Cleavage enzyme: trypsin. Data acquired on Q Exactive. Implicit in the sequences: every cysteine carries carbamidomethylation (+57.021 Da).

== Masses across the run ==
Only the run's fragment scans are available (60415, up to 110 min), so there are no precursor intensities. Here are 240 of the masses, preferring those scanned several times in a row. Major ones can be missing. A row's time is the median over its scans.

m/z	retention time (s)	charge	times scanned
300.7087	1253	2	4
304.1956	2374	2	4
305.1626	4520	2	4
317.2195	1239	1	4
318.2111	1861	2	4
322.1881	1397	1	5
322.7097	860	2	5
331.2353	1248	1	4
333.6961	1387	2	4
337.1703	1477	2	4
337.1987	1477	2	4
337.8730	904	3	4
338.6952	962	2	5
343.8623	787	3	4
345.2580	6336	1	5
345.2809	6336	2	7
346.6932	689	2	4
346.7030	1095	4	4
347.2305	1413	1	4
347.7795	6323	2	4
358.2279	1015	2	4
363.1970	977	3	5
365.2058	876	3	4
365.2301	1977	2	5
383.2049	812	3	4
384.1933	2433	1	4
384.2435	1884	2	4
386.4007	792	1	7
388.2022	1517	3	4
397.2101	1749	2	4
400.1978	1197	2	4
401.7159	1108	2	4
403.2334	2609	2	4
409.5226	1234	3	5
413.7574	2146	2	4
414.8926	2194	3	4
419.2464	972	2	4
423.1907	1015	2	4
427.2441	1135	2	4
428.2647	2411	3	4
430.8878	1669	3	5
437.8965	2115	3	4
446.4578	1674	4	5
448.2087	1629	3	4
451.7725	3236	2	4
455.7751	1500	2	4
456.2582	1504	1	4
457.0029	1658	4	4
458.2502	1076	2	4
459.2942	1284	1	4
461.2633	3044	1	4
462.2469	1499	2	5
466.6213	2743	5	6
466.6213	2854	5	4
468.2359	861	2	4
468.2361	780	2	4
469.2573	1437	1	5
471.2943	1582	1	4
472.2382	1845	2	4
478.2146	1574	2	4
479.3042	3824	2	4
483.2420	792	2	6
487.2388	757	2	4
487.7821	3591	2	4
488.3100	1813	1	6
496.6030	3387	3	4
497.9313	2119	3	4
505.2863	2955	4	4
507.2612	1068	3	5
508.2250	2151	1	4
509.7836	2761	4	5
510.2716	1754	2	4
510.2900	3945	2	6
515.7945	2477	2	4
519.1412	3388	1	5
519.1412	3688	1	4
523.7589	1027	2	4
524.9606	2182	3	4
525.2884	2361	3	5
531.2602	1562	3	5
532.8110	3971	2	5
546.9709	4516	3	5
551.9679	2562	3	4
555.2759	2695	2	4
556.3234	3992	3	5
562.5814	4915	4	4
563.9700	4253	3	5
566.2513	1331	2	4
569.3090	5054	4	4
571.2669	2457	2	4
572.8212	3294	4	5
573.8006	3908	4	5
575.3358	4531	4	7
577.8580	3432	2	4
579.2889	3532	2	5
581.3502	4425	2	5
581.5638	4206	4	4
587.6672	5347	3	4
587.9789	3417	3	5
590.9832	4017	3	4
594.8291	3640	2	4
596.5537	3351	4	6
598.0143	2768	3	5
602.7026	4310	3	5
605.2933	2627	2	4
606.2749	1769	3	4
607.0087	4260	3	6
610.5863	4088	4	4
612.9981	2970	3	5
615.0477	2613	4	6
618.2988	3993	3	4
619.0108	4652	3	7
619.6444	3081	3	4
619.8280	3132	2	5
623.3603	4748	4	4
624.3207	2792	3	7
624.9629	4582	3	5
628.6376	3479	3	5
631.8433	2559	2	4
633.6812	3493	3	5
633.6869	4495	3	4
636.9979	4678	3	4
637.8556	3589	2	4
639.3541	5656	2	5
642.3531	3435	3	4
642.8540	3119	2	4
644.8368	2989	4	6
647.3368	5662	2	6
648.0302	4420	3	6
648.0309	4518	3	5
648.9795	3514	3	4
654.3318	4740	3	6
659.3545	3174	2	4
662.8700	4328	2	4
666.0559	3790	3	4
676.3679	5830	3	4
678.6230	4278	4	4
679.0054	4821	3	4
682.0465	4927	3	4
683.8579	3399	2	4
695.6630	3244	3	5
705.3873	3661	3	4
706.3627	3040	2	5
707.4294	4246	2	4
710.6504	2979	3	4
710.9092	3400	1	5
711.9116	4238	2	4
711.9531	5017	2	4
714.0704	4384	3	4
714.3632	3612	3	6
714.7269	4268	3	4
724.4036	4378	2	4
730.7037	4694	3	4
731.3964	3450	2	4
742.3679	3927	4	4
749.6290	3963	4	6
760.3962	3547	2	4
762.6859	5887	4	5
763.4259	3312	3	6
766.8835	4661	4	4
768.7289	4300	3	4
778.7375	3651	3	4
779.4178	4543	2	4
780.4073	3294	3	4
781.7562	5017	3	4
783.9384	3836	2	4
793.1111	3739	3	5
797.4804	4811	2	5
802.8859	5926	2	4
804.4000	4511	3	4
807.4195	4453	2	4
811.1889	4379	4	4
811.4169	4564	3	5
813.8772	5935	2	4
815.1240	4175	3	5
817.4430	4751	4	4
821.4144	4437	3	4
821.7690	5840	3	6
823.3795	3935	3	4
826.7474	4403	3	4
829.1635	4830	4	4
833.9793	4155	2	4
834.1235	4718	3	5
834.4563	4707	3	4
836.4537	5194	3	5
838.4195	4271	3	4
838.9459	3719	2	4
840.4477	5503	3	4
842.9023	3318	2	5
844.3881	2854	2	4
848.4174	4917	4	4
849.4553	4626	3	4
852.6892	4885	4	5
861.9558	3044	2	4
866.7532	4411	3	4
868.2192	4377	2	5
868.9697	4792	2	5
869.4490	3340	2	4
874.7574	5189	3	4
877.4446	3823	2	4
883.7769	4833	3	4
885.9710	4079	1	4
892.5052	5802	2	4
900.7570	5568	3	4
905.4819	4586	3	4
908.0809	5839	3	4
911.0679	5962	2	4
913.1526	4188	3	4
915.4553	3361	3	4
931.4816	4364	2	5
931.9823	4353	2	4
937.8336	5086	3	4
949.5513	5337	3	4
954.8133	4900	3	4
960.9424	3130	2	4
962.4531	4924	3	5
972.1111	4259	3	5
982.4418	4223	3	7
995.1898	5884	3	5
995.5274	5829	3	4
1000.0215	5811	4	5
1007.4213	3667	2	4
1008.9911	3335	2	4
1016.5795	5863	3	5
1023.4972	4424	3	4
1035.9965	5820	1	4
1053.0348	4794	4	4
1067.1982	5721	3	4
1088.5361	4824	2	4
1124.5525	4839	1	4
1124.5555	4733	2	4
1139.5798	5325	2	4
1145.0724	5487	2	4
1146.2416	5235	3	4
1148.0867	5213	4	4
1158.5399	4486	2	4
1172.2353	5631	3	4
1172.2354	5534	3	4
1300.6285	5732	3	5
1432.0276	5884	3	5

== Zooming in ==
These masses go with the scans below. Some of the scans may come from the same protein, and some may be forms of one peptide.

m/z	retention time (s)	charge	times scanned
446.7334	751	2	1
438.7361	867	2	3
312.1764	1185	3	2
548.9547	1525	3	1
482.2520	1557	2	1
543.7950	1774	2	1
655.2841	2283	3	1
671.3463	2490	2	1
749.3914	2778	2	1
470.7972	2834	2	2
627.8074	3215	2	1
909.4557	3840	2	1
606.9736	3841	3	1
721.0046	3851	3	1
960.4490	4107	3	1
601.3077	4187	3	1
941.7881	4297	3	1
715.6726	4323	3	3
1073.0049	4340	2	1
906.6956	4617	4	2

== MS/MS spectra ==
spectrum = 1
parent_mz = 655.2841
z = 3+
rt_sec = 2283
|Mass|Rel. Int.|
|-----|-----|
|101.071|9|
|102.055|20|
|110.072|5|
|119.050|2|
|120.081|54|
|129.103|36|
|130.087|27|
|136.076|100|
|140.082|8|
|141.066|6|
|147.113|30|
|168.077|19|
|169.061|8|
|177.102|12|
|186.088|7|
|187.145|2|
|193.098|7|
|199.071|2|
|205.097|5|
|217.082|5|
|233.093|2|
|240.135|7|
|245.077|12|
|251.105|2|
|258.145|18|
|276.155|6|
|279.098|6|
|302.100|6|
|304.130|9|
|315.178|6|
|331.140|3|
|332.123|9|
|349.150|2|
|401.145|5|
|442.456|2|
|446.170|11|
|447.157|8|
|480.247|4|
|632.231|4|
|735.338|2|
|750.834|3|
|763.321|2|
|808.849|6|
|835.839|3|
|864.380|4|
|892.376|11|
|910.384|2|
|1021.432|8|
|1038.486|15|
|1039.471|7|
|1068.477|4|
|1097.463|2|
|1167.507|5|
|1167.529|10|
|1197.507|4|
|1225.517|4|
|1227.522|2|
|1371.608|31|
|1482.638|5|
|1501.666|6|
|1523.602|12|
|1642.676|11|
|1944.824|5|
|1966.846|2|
Candidates:
#1 QGYDEGFESGREEGFEK, firm
Peak assignments:
101.071: a1
102.055: E immonium
120.081: F immonium
129.103: y1-H2O
130.087: y1-NH3
136.076: Y immonium
147.113: y1
168.077: b2-H2O
169.061: b2-NH3
177.102: internal GF-CO
186.088: b2
199.071: internal ES-H2O
205.097: internal GF
217.082: internal ES
245.077: internal DE
251.105: internal YD-CO
258.145: y2-H2O
276.155: y2
279.098: internal YD
302.100: internal DEG
331.140: b3-H2O
332.123: b3-NH3
349.150: b3
446.170: b4-H2O
480.247: y4
632.231: b6-H2O
750.834: y13^2+
835.839: b15-H2O^2+
1038.486: y9
1167.529: y10
1371.608: y12
1482.638: y13-H2O
1523.602: b14-H2O

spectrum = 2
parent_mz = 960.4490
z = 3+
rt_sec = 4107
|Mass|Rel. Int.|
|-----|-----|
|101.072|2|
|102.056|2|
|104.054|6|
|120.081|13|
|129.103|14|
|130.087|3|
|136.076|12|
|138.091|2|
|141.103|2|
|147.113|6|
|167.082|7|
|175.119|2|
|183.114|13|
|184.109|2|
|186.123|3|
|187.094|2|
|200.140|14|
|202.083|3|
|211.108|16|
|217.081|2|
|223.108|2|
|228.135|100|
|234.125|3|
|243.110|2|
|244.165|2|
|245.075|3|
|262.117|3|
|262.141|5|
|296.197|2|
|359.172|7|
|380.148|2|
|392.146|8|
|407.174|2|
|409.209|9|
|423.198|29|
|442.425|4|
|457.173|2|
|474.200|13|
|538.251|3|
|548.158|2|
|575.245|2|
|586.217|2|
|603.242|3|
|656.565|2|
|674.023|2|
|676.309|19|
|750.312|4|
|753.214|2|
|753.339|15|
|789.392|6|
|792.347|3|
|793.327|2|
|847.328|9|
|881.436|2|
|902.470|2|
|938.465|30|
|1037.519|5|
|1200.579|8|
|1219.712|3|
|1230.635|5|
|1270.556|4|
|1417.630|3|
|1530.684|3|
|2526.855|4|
Candidates:
#1 INIPNFDEFMQNSEYVGKGSAEFDK, good
Peak assignments:
101.072: Q immonium
102.056: E immonium
104.054: M immonium
120.081: F immonium
129.103: y1-H2O
130.087: y1-NH3
136.076: Y immonium
147.113: y1
186.123: internal GK
200.140: a2
202.083: internal NS
211.108: b2-NH3
217.081: internal SE
228.135: b2
234.125: internal NF-CO
243.110: internal QN
245.075: internal DE
262.117: internal NF
262.141: y2
359.172: internal PNF
380.148: internal SEY
392.146: internal FDE
407.174: internal FMQ
409.209: y3
474.200: internal PNFD
538.251: y4
603.242: internal PNFDE
750.312: internal PNFDEF
753.339: y7
881.436: y8
938.465: y9
1037.519: y10
1200.579: y11
1530.684: y14

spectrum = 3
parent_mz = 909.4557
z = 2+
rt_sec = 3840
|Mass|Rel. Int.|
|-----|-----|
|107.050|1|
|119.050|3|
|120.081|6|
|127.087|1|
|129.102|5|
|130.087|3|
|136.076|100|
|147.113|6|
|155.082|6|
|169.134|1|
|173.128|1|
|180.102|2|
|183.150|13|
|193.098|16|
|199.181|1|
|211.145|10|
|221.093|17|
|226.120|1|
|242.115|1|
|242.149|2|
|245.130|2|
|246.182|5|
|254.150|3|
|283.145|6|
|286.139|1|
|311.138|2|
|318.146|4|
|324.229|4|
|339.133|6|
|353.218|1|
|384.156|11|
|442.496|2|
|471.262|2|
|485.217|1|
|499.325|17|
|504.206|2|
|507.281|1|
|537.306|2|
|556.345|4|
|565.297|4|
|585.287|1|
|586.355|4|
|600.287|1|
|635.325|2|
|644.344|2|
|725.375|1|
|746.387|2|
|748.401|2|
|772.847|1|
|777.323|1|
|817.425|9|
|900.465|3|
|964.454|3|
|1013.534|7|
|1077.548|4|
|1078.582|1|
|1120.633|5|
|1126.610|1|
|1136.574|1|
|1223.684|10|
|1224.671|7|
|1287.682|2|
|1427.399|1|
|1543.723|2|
Candidates:
#1 GYYFPIIM[Oxidation]ACSPGVVK, firm
Peak assignments:
120.081: F immonium
127.087: internal PG-CO
129.102: y1-H2O
130.087: y1-NH3
136.076: Y immonium
147.113: y1
155.082: internal PG
183.150: internal PI-CO
193.098: a2
211.145: internal PI
221.093: b2
242.115: internal SPG
245.130: internal FP
246.182: y2
254.150: internal PGV
283.145: internal YF-CO
311.138: internal YF
324.229: internal PII
353.218: internal PGVV
384.156: b3
471.262: internal PIIM[Oxidation]
499.325: y5
586.355: y6
644.344: y12^2+
746.387: y7
817.425: y8
900.465: y9-CH4SO
964.454: y9
1077.548: y10
1223.684: y12-CH4SO
1287.682: y12

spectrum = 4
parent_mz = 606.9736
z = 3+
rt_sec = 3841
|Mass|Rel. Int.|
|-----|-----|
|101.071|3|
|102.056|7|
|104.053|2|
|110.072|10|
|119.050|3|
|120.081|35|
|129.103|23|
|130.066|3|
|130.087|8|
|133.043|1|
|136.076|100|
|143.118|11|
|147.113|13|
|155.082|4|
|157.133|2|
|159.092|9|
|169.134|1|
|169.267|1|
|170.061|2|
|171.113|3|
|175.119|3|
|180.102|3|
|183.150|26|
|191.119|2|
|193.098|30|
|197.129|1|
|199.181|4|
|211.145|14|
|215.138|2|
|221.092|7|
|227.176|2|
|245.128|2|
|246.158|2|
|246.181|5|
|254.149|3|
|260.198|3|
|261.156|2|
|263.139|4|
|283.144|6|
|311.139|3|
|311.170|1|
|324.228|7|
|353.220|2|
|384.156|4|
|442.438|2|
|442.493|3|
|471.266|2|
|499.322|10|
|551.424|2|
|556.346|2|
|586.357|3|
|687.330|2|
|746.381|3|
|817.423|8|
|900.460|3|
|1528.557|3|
Candidates:
#1 GYYFPIIM[Oxidation]ACSPGVVK selected as M+1, firm
Peak assignments:
104.053: M immonium
120.081: F immonium
129.103: y1-H2O
130.087: y1-NH3
133.043: C(cam) immonium
136.076: Y immonium
147.113: y1
155.082: internal PG
183.150: internal PI-CO
193.098: a2
199.181: internal II-CO
211.145: internal PI
221.092: b2
227.176: internal II
245.128: internal FP
246.181: y2
254.149: internal PGV
283.144: internal YF-CO
311.139: internal YF
324.228: internal PII
353.220: internal PGVV
384.156: b3
471.266: internal PIIM[Oxidation]
499.322: y5
586.357: y6
746.381: y7
817.423: y8
900.460: y9-CH4SO

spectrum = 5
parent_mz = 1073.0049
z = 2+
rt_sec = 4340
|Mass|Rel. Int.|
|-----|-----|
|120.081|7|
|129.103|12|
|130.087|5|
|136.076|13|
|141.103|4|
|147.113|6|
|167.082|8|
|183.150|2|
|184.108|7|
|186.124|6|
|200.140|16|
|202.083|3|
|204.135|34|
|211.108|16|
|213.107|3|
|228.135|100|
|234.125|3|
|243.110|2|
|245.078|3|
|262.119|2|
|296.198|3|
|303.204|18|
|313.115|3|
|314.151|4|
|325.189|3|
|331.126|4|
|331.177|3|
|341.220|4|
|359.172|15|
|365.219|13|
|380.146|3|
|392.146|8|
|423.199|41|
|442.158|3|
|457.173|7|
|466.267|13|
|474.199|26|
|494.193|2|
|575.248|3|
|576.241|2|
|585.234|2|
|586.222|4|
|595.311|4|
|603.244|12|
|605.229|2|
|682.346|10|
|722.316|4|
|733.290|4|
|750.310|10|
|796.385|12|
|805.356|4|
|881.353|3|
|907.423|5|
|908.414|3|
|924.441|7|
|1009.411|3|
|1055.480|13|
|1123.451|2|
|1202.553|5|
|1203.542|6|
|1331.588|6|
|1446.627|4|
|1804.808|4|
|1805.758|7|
Compared with scan 2, the neutral mass is about 734.33 Da lighter. Shared peaks include that scan's b2 and y1. Shifted by that mass: scan 2's y9 to 204.135 (y2 here).
Candidates:
#1 INIPNFDEFMQNSEYVGK, firm
Peak assignments:
120.081: F immonium
129.103: y1-H2O
130.087: y1-NH3
136.076: Y immonium
147.113: y1
186.124: y2-H2O
200.140: a2
202.083: internal NS
204.135: y2
211.108: b2-NH3
228.135: b2
234.125: internal NF-CO
243.110: internal QN
245.078: internal DE
262.119: internal NF
303.204: y3
313.115: internal NSE-H2O
325.189: internal NIP
331.126: internal NSE
341.220: b3
359.172: internal PNF
380.146: internal SEY
392.146: internal FDE
466.267: y4
474.199: internal PNFD
494.193: internal NSEY
595.311: y5
603.244: internal PNFDE
682.346: y6
750.310: internal PNFDEF
796.385: y7
907.423: y8-NH3
924.441: y8
1055.480: y9
1202.553: y10
1203.542: b10-H2O
1331.588: y11
1446.627: y12

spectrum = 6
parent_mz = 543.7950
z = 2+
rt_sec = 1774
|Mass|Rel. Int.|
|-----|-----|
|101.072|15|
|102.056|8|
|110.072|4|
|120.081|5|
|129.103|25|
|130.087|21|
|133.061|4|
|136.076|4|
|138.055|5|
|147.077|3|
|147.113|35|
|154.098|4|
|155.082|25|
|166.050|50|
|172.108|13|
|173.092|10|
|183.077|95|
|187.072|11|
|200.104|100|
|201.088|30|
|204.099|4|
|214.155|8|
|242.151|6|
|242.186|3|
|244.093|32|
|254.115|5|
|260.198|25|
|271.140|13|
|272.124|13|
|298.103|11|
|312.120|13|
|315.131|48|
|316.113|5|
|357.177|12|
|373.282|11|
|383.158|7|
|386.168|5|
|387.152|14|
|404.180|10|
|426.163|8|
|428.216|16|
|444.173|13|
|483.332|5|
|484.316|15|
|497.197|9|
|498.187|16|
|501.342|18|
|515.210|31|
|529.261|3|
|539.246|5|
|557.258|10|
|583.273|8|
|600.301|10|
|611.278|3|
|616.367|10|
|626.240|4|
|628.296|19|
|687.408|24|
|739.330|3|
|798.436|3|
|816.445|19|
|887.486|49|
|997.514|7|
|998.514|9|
Candidates:
#1 AQAEADQIIK, firm
Peak assignments:
101.072: Q immonium
102.056: E immonium
129.103: y1-H2O
130.087: y1-NH3
147.113: y1
172.108: a2
173.092: internal AE-CO
183.077: b2-NH3
187.072: internal AD
200.104: b2
201.088: internal AE
214.155: internal QI-CO
242.151: internal QI
242.186: y2-H2O
244.093: internal DQ
254.115: b3-NH3
260.198: y2
271.140: b3
272.124: internal AEA
298.103: internal EAD-H2O
315.131: internal ADQ
316.113: internal EAD
357.177: internal DQI
373.282: y3
383.158: b4-NH3
387.152: internal AEAD
428.216: internal ADQI
444.173: internal EADQ
483.332: y4-H2O
484.316: y4-NH3
501.342: y4
616.367: y5
687.408: y6
798.436: y7-H2O
816.445: y7
887.486: y8
998.514: y9-NH3

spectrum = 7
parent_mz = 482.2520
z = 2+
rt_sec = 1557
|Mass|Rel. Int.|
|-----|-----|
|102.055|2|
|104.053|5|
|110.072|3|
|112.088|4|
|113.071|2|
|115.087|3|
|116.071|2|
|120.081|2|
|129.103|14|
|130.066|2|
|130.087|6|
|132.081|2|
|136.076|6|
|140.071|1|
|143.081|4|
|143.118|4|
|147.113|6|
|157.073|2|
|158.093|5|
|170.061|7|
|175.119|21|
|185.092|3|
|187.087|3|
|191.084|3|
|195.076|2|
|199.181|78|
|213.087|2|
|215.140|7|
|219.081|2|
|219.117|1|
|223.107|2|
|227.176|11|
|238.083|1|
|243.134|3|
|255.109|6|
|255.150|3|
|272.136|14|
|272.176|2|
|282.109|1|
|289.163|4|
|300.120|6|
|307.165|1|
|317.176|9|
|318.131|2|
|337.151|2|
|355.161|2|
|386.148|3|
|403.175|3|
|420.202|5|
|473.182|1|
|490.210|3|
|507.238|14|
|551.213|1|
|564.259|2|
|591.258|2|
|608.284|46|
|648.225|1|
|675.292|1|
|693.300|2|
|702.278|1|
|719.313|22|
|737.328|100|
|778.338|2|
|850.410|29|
Candidates:
#1 IIETSMNR, firm
Peak assignments:
102.055: E immonium
104.053: M immonium
112.088: R-NH3 immonium
158.093: y1-NH3
175.119: y1
191.084: internal SM-CO
199.181: a2
215.140: internal IE-CO
219.081: internal SM
227.176: b2
243.134: internal IE
272.136: y2-NH3
289.163: y2
300.120: internal ETS-H2O
318.131: internal ETS
403.175: y3-NH3
420.202: y3
490.210: y4-NH3
507.238: y4
591.258: y5-NH3
608.284: y5
719.313: y6-H2O
737.328: y6
850.410: y7

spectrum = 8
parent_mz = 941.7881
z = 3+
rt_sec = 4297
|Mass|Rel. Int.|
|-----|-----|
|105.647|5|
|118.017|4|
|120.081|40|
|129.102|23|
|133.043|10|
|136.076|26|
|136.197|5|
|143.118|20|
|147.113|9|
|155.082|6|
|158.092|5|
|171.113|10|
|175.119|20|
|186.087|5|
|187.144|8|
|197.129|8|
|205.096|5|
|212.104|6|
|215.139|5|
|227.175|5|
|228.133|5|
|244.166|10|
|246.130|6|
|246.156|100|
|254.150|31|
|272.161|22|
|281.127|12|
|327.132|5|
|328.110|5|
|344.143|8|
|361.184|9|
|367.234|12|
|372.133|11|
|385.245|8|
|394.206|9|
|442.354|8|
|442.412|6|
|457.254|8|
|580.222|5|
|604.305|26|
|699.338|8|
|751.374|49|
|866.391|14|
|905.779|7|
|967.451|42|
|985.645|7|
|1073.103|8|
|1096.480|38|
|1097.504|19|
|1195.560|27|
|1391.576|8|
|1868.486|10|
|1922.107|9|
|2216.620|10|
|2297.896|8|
Candidates:
#1 GITILEDTSVDPGGCIVETDFGSVDAR, good
Peak assignments:
120.081: F immonium
133.043: C(cam) immonium
143.118: a2
155.082: internal PG
158.092: y1-NH3
171.113: b2
175.119: y1
187.144: internal IT-CO
197.129: internal IT-H2O
205.096: internal FG
212.104: internal PGG
215.139: internal IT
227.175: internal IL
244.166: a3
246.156: y2
254.150: b3-H2O
272.161: b3
327.132: internal DPGG
361.184: y3
367.234: b4-H2O
372.133: internal PGGC
385.245: b4
604.305: y6
751.374: y7
967.451: y9
1195.560: y11

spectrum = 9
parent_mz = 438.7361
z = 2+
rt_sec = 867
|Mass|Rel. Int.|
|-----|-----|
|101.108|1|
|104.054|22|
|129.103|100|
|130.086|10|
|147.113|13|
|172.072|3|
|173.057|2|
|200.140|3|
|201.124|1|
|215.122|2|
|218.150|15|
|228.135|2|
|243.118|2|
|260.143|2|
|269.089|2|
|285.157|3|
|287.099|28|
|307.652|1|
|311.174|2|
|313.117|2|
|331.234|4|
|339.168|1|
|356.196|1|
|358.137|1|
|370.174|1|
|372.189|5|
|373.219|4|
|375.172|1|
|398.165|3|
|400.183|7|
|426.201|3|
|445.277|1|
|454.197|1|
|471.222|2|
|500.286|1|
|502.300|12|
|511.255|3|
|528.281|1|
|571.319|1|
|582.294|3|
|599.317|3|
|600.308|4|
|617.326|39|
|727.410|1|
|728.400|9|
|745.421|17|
Candidates:
#1 MKDGNLAK, firm
Peak assignments:
101.108: K immonium
104.054: M immonium
129.103: y1-H2O
130.086: y1-NH3
147.113: y1
172.072: internal GN
173.057: internal DG
200.140: y2-H2O
201.124: y2-NH3
218.150: y2
228.135: internal NL
243.118: b2-NH3
260.143: b2
285.157: internal GNL
287.099: internal DGN
331.234: y3
356.196: internal GNLA
375.172: b3
400.183: internal DGNL
445.277: y4
502.300: y5
599.317: y6-H2O
617.326: y6
727.410: y7-H2O
728.400: y7-NH3
745.421: y7

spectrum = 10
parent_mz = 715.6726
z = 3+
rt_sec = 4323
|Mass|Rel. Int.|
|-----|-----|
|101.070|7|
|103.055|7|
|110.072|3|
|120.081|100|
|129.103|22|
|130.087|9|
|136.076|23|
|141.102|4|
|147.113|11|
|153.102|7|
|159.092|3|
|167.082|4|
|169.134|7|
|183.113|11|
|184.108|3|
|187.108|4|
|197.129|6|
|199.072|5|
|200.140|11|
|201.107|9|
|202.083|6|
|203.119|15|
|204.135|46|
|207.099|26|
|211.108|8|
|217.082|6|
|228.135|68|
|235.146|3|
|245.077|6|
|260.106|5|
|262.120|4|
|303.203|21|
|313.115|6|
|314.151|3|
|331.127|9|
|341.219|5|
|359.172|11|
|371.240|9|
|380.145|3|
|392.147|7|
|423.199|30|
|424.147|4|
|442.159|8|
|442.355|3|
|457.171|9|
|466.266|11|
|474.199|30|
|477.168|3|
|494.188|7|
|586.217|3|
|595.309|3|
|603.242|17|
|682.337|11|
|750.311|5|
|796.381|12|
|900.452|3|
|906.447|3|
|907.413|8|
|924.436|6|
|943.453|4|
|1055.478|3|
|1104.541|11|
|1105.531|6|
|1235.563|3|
The same neutral mass as scan 5, at another charge and at about the same time. The peaks in common include scan 5's y2, y3, y4, y5, y6, y7, y8 and y9.
Candidates:
#1 INIPNFDEFMQNSEYVGK, firm
Peak assignments:
101.070: Q immonium
120.081: F immonium
129.103: y1-H2O
130.087: y1-NH3
136.076: Y immonium
147.113: y1
187.108: y2-NH3
199.072: internal SE-H2O
200.140: a2
202.083: internal NS
204.135: y2
211.108: b2-NH3
217.082: internal SE
228.135: b2
245.077: internal DE
260.106: internal MQ
262.120: internal NF
303.203: y3
313.115: internal NSE-H2O
331.127: internal NSE
341.219: b3
359.172: internal PNF
380.145: internal SEY
392.147: internal FDE
466.266: y4
474.199: internal PNFD
494.188: internal NSEY
595.309: y5
603.242: internal PNFDE
682.337: y6
750.311: internal PNFDEF
796.381: y7
907.413: y8-NH3
924.436: y8
943.453: b8
1055.478: y9

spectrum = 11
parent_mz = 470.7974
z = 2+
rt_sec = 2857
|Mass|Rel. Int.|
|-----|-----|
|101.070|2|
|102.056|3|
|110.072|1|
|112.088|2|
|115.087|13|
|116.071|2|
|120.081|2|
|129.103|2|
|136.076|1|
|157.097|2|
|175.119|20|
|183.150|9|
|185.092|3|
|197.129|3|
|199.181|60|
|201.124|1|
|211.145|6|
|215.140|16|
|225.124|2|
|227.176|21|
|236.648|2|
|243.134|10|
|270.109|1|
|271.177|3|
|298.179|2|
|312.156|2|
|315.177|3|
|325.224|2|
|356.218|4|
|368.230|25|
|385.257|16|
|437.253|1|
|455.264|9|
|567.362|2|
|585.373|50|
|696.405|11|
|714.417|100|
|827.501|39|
Candidates:
#1 ILEISPIR, firm
Peak assignments:
102.056: E immonium
112.088: R-NH3 immonium
157.097: internal SP-CO
175.119: y1
183.150: internal PI-CO
185.092: internal SP
199.181: a2
201.124: internal IS
211.145: internal PI
215.140: internal LE-CO
225.124: internal LE-H2O
227.176: b2
236.648: y4^2+
243.134: internal LE
271.177: y2-NH3
298.179: internal ISP
356.218: b3
368.230: y3-NH3
385.257: y3
455.264: y4-NH3
567.362: y5-H2O
585.373: y5
696.405: y6-H2O
714.417: y6
827.501: y7

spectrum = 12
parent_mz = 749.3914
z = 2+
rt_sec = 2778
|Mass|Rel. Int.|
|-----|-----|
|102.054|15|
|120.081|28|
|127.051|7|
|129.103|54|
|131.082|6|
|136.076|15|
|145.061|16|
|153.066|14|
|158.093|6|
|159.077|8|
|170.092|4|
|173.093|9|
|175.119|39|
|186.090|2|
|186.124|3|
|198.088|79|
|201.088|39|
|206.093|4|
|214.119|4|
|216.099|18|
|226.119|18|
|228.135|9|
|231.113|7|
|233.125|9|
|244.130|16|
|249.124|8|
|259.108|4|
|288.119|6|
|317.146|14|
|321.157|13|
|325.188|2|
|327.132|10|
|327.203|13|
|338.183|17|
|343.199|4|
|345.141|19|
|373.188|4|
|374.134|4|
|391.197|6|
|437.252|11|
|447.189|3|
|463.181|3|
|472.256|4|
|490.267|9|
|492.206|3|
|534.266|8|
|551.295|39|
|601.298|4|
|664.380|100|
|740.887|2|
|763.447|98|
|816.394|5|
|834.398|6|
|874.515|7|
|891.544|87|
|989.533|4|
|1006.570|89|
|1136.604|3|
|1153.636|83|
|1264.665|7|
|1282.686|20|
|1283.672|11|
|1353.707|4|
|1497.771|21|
Candidates:
#1 GSAEFDKVINVYR, firm
Peak assignments:
102.054: E immonium
120.081: F immonium
127.051: b2-H2O
131.082: internal SA-CO
136.076: Y immonium
145.061: b2
158.093: y1-NH3
159.077: internal SA
173.093: internal AE-CO
175.119: y1
186.124: internal NV-CO
198.088: b3-H2O
201.088: internal AE
214.119: internal NV
216.099: b3
228.135: internal IN
244.130: internal DK
288.119: internal SAE
317.146: a4
321.157: y2-NH3
327.132: b4-H2O
327.203: internal VIN
338.183: y2
343.199: internal DKV
345.141: b4
391.197: internal FDK
437.252: y3
463.181: internal AEFD
490.267: internal FDKV
492.206: b5
534.266: y4-NH3
551.295: y4
664.380: y5
763.447: y6
816.394: b8-H2O
834.398: b8
874.515: y7-NH3
891.544: y7
1006.570: y8
1136.604: y9-NH3
1153.636: y9
1264.665: y10-H2O
1282.686: y10
1353.707: y11
1497.771: precursor

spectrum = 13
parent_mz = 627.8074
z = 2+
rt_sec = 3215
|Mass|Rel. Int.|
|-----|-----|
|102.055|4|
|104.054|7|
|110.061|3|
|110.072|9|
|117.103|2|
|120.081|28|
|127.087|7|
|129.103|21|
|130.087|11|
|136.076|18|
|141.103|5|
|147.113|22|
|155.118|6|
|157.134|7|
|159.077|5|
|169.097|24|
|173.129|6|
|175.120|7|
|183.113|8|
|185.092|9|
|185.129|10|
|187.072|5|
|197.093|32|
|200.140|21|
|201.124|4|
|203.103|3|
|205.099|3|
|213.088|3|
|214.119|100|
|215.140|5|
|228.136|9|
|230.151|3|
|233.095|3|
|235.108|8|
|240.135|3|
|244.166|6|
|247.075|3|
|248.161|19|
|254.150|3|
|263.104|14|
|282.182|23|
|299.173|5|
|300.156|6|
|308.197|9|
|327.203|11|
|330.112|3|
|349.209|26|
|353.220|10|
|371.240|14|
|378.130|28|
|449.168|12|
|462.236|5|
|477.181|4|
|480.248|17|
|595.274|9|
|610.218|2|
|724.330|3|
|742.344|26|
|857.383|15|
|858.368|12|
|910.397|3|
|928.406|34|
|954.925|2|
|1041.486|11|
Candidates:
#1 VNLADFDMTTK, firm
Peak assignments:
104.054: M immonium
120.081: F immonium
129.103: y1-H2O
130.087: y1-NH3
147.113: y1
157.134: internal LA-CO
159.077: internal AD-CO
185.092: internal TT-H2O
185.129: internal LA
187.072: internal AD
197.093: b2-NH3
200.140: internal NL-CO
203.103: internal TT
205.099: internal MT-CO
214.119: b2
228.136: internal NL
230.151: y2-H2O
233.095: internal MT
235.108: internal DF-CO
247.075: internal DM
248.161: y2
263.104: internal DF
299.173: internal NLA
300.156: internal LAD
327.203: b3
349.209: y3
378.130: internal DFD
449.168: internal ADFD
462.236: y4-H2O
480.248: y4
595.274: y5
724.330: y6-H2O
742.344: y6
910.397: y8-H2O
928.406: y8
1041.486: y9

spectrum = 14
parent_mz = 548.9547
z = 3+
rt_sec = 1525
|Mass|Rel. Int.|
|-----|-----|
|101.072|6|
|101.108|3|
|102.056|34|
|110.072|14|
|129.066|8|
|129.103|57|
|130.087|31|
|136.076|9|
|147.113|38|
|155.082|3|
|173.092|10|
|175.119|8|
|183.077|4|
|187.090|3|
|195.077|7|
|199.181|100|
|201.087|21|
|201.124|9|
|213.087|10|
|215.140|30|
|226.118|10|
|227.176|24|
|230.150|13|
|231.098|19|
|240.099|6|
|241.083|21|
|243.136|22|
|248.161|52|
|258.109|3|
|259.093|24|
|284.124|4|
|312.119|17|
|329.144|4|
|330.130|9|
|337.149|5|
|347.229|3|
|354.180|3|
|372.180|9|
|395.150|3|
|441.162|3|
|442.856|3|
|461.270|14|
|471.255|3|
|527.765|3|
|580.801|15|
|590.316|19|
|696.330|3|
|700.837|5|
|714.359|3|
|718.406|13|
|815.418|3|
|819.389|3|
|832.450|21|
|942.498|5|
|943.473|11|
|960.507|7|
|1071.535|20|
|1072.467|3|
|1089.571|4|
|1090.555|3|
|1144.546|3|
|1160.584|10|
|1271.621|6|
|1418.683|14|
Candidates:
#1 ILEEAEQNKENVTK, firm
Peak assignments:
101.072: Q immonium
101.108: K immonium
102.056: E immonium
129.103: y1-H2O
130.087: y1-NH3
147.113: y1
173.092: internal EA-CO
183.077: internal EA-H2O
199.181: a2
201.087: internal EA
201.124: internal VT
215.140: internal LE-CO
227.176: b2
230.150: y2-H2O
231.098: internal EE-CO
240.099: internal EQ-H2O
241.083: internal EE-H2O
243.136: internal LE
248.161: y2
258.109: internal EQ
259.093: internal EE
312.119: internal EEA-H2O
329.144: internal AEQ
330.130: internal EEA
347.229: y3
372.180: internal LEE
461.270: y4
471.255: internal KENV
580.801: y10^2+
590.316: y5
700.837: y12-H2O^2+
718.406: y6
815.418: y7-NH3
832.450: y7
942.498: y8-H2O
943.473: y8-NH3
960.507: y8
1071.535: y9-H2O
1089.571: y9
1160.584: y10
1271.621: y11-H2O
1418.683: y12

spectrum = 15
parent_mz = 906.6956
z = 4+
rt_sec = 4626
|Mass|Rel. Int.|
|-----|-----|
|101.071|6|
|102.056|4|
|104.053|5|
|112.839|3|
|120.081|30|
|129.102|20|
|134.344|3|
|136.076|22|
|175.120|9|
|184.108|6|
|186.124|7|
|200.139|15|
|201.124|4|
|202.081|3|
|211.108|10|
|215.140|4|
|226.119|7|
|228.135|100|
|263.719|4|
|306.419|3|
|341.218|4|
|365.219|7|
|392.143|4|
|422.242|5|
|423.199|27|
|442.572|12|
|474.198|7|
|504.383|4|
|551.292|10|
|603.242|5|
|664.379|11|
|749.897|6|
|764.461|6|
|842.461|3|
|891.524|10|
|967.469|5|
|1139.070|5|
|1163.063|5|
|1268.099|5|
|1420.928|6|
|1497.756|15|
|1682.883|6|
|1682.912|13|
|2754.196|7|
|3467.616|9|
Against scan 2, this peptide measures about 744.43 Da heavier. The peaks in common include that scan's b2. Moved by the same mass: scan 2's y1 to 891.524 (y7 here), y7 to 1497.756 (y13 here), y9 to 1682.883 (y15 here).
Candidates:
#1 INIPNFDEFMQNSEYVGKGSAEFDKVINVYR, good
Peak assignments:
101.071: Q immonium
102.056: E immonium
104.053: M immonium
120.081: F immonium
136.076: Y immonium
175.120: y1
186.124: internal GK
200.139: a2
202.081: internal NS
211.108: b2-NH3
228.135: b2
341.218: b3
392.143: internal FDE
474.198: internal PNFD
551.292: y4
603.242: internal PNFDE
664.379: y5
891.524: y7
1497.756: y13
1682.883: y15

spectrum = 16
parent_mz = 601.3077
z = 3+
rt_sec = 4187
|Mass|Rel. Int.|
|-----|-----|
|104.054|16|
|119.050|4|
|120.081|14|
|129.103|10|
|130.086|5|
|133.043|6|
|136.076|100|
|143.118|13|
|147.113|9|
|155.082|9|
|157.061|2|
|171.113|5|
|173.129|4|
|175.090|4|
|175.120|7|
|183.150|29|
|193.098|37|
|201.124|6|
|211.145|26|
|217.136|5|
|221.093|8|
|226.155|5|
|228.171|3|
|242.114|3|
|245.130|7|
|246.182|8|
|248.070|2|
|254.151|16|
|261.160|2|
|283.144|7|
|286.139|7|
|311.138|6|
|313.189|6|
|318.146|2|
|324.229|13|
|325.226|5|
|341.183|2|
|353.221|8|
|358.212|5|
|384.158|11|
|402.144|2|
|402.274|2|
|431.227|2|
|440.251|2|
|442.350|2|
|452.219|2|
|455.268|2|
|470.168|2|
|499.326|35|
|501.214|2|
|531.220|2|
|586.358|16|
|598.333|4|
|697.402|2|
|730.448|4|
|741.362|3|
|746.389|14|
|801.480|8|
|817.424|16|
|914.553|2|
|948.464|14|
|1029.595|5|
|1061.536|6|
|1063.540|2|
Against scan 3, the neutral mass is about 16.00 Da lighter. The peaks in common include that scan's b2, b3, y1, y2, y5, y6, y7 and y8. Moved by the same mass: that scan's y9 to 948.464.
Candidates:
#1 GYYFPIIMACSPGVVK, firm
Peak assignments:
104.054: M immonium
120.081: F immonium
129.103: y1-H2O
130.086: y1-NH3
133.043: C(cam) immonium
136.076: Y immonium
147.113: y1
155.082: internal PG
173.129: y3^2+
183.150: internal PI-CO
193.098: a2
211.145: internal PI
217.136: internal FP-CO
221.093: b2
228.171: y2-H2O
242.114: internal SPG
245.130: internal FP
246.182: y2
248.070: internal CS
254.151: internal PGV
283.144: internal YF-CO
311.138: internal YF
324.229: internal PII
341.183: internal SPGV
353.221: internal PGVV
358.212: internal FPI
384.158: b3
402.144: internal CSPG
402.274: y4
455.268: internal PIIM
499.326: y5
531.220: b4
586.358: y6
741.362: b6
746.389: y7
817.424: y8
948.464: y9
Probable co-eluting peptide: AVDLAELISIR [z=2] - b2 171.113, y1 175.120, b3 286.139, y6 730.448, y7 801.480, y9 1029.595

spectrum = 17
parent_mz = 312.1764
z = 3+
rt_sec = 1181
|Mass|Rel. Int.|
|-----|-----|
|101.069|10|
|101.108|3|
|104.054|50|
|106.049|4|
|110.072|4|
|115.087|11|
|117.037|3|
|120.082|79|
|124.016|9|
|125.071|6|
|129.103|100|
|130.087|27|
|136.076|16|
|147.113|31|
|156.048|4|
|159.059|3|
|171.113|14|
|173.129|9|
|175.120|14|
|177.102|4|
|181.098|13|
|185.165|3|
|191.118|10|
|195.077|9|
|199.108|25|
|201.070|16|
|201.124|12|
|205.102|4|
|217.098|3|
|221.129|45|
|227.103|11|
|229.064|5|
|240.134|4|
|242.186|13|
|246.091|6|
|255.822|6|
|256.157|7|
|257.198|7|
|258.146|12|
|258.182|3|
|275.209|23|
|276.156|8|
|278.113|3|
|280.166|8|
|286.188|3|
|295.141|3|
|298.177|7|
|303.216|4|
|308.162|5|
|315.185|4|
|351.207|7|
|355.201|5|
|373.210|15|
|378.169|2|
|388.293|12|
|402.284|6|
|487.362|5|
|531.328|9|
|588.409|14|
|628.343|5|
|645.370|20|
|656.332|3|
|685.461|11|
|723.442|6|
Candidates:
#1 AAFNEVKR, firm
Peak assignments:
101.108: K immonium
115.087: a2
120.082: F immonium
125.071: b2-H2O
175.120: y1
286.188: y2-NH3
303.216: y2
402.284: y3
531.328: y4
628.343: y5-NH3
645.370: y5
Probable co-eluting peptide: MNPTVIKK [z=3] - y1 147.113, b2 246.091, y2 275.209, y3 388.293, y4 487.362, y5 588.409, y6 685.461

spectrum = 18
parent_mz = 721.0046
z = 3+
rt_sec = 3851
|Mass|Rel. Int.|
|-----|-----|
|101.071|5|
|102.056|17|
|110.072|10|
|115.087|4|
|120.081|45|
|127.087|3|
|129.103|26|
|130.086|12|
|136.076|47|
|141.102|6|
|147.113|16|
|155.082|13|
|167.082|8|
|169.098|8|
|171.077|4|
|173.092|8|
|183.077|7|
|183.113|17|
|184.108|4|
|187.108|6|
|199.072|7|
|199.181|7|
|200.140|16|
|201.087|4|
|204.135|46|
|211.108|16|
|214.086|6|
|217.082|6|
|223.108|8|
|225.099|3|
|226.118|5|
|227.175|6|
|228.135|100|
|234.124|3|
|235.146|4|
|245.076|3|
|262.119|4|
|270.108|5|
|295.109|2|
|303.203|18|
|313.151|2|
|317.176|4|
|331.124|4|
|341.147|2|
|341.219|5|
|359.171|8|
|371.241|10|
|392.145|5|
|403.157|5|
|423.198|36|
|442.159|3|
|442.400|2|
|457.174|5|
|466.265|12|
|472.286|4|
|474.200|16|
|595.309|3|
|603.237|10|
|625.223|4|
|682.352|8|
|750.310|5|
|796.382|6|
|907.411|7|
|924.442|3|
Compared with scan 10, this peptide measures about 16.00 Da heavier. Recurring here: scan 10's b3, y1, y2, y3, y4, y5, y7 and y8.
Candidates:
#1 INIPNFDEFM[Oxidation]QNSEYVGK, firm
Peak assignments:
101.071: Q immonium
102.056: E immonium
120.081: F immonium
129.103: y1-H2O
130.086: y1-NH3
136.076: Y immonium
147.113: y1
187.108: y2-NH3
199.072: internal SE-H2O
200.140: a2
204.135: y2
211.108: b2-NH3
217.082: internal SE
228.135: b2
234.124: internal NF-CO
245.076: internal DE
262.119: internal NF
295.109: internal FM[Oxidation]
303.203: y3
331.124: internal NSE
341.219: b3
359.171: internal PNF
392.145: internal FDE
466.265: y4
474.200: internal PNFD
595.309: y5
603.237: internal PNFDE
750.310: internal PNFDEF
796.382: y7
907.411: y8-NH3
924.442: y8

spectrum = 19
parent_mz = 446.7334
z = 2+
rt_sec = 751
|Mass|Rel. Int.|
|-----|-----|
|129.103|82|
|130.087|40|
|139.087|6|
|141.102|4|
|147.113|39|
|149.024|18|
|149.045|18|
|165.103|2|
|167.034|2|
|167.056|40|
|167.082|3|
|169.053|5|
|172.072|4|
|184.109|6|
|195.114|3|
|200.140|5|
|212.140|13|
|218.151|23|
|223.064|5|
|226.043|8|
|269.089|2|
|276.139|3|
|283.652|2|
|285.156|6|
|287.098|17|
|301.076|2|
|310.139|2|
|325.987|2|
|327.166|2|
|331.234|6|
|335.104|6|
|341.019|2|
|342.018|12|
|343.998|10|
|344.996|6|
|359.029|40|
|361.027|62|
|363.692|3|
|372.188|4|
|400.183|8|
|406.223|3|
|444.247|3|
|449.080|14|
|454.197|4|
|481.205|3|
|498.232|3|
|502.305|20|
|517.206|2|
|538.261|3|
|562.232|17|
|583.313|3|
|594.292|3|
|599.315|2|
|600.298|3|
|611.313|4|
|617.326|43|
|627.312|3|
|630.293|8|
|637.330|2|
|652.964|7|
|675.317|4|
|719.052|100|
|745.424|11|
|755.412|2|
Against scan 9, this peptide measures about 15.99 Da heavier. The peaks in common include scan 9's y1, y2, y3, y5, y6 and y7. Moved by the same mass: that scan's b2 to 276.139.
Candidates:
#1 M[Oxidation]KDGNLAK, firm
Peak assignments:
129.103: y1-H2O
130.087: y1-NH3
147.113: y1
200.140: y2-H2O
212.140: b2-CH4SO
218.151: y2
276.139: b2
285.156: internal GNL
287.098: internal DGN
327.166: b3-CH4SO
331.234: y3
400.183: internal DGNL
498.232: b5-CH4SO
502.305: y5
562.232: b5
599.315: y6-H2O
600.298: y6-NH3
611.313: b6-CH4SO
617.326: y6
675.317: b6
745.424: y7

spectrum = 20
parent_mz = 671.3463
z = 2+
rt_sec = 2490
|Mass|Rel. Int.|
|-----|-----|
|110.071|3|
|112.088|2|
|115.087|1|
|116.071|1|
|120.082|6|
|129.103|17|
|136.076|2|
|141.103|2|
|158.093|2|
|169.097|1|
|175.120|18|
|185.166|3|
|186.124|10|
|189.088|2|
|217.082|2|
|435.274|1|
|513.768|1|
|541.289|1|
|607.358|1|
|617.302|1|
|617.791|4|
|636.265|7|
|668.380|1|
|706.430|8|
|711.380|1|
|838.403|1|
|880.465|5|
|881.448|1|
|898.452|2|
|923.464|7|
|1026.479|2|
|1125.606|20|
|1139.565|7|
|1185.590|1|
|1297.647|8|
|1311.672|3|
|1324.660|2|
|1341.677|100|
Candidates:
#1 SEGKPDVATFLR plus a sodium ion in place of a proton (+21.982 Da), site not determined, tentative
Peak assignments:
112.088: R-NH3 immonium
120.082: F immonium
158.093: y1-NH3
175.120: y1
189.088: a2
217.082: b2
435.274: y3
607.358: y5
636.265: b6
706.430: y6
923.464: y8-NH3
1125.606: y10
1341.677: precursor

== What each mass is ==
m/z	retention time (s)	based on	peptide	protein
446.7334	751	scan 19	M[Oxidation]KDGNLAK	LysM domain protein (A0A0B7H2T3)
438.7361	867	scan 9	MKDGNLAK	LysM domain protein (A0A0B7H2T3)
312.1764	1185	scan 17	AAFNEVKR	fliH
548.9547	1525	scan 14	ILEEAEQNKENVTK	fliH
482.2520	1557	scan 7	IIETSMNR	fliH
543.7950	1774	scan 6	AQAEADQIIK	fliH
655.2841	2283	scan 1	QGYDEGFESGREEGFEK	fliH
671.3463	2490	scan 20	SEGKPDVATFLR and a sodium ion in place of a proton (+21.982 Da), position not fixed by the fragments (only a guess)	LysM domain protein (A0A0B7H2T3), if the peptide is right
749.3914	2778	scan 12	GSAEFDKVINVYR	LysM domain protein (A0A0B7H2T3)
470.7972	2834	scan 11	ILEISPIR	fliH
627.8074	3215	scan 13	VNLADFDMTTK	fliH
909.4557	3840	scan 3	GYYFPIIM[Oxidation]ACSPGVVK	LysM domain protein (A0A0B7H2T3)
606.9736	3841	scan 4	GYYFPIIM[Oxidation]ACSPGVVK selected as M+1	LysM domain protein (A0A0B7H2T3)
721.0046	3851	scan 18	INIPNFDEFM[Oxidation]QNSEYVGK	LysM domain protein (A0A0B7H2T3)
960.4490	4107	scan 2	INIPNFDEFMQNSEYVGKGSAEFDK	LysM domain protein (A0A0B7H2T3)
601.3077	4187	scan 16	GYYFPIIMACSPGVVK	LysM domain protein (A0A0B7H2T3)
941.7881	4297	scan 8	GITILEDTSVDPGGCIVETDFGSVDAR	fliH
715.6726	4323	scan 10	INIPNFDEFMQNSEYVGK	LysM domain protein (A0A0B7H2T3)
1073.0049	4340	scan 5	INIPNFDEFMQNSEYVGK	LysM domain protein (A0A0B7H2T3)
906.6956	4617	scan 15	INIPNFDEFMQNSEYVGKGSAEFDKVINVYR	LysM domain protein (A0A0B7H2T3)

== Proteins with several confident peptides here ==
- Scans 1, 6, 7, 8, 11, 13, 14 and 17: 8 peptides of Flagellar assembly protein FliH (fliH, A0A0B7GVY6, Treponema phagedenis). These scans cover residues 71-80, 85-92, 122-152, 167-174, 230-240, 254-280 and 292-299 of its 309 residues.
- Scans 2, 3, 4, 5, 9, 10, 12, 15, 16, 18 and 19: 6 peptides of LysM domain protein (FUT82_15720, A0A0B7H2T3, Treponema phagedenis). These scans cover residues 93-108, 119-149 and 167-174 of its 177 residues. Scan 20 may belong here too.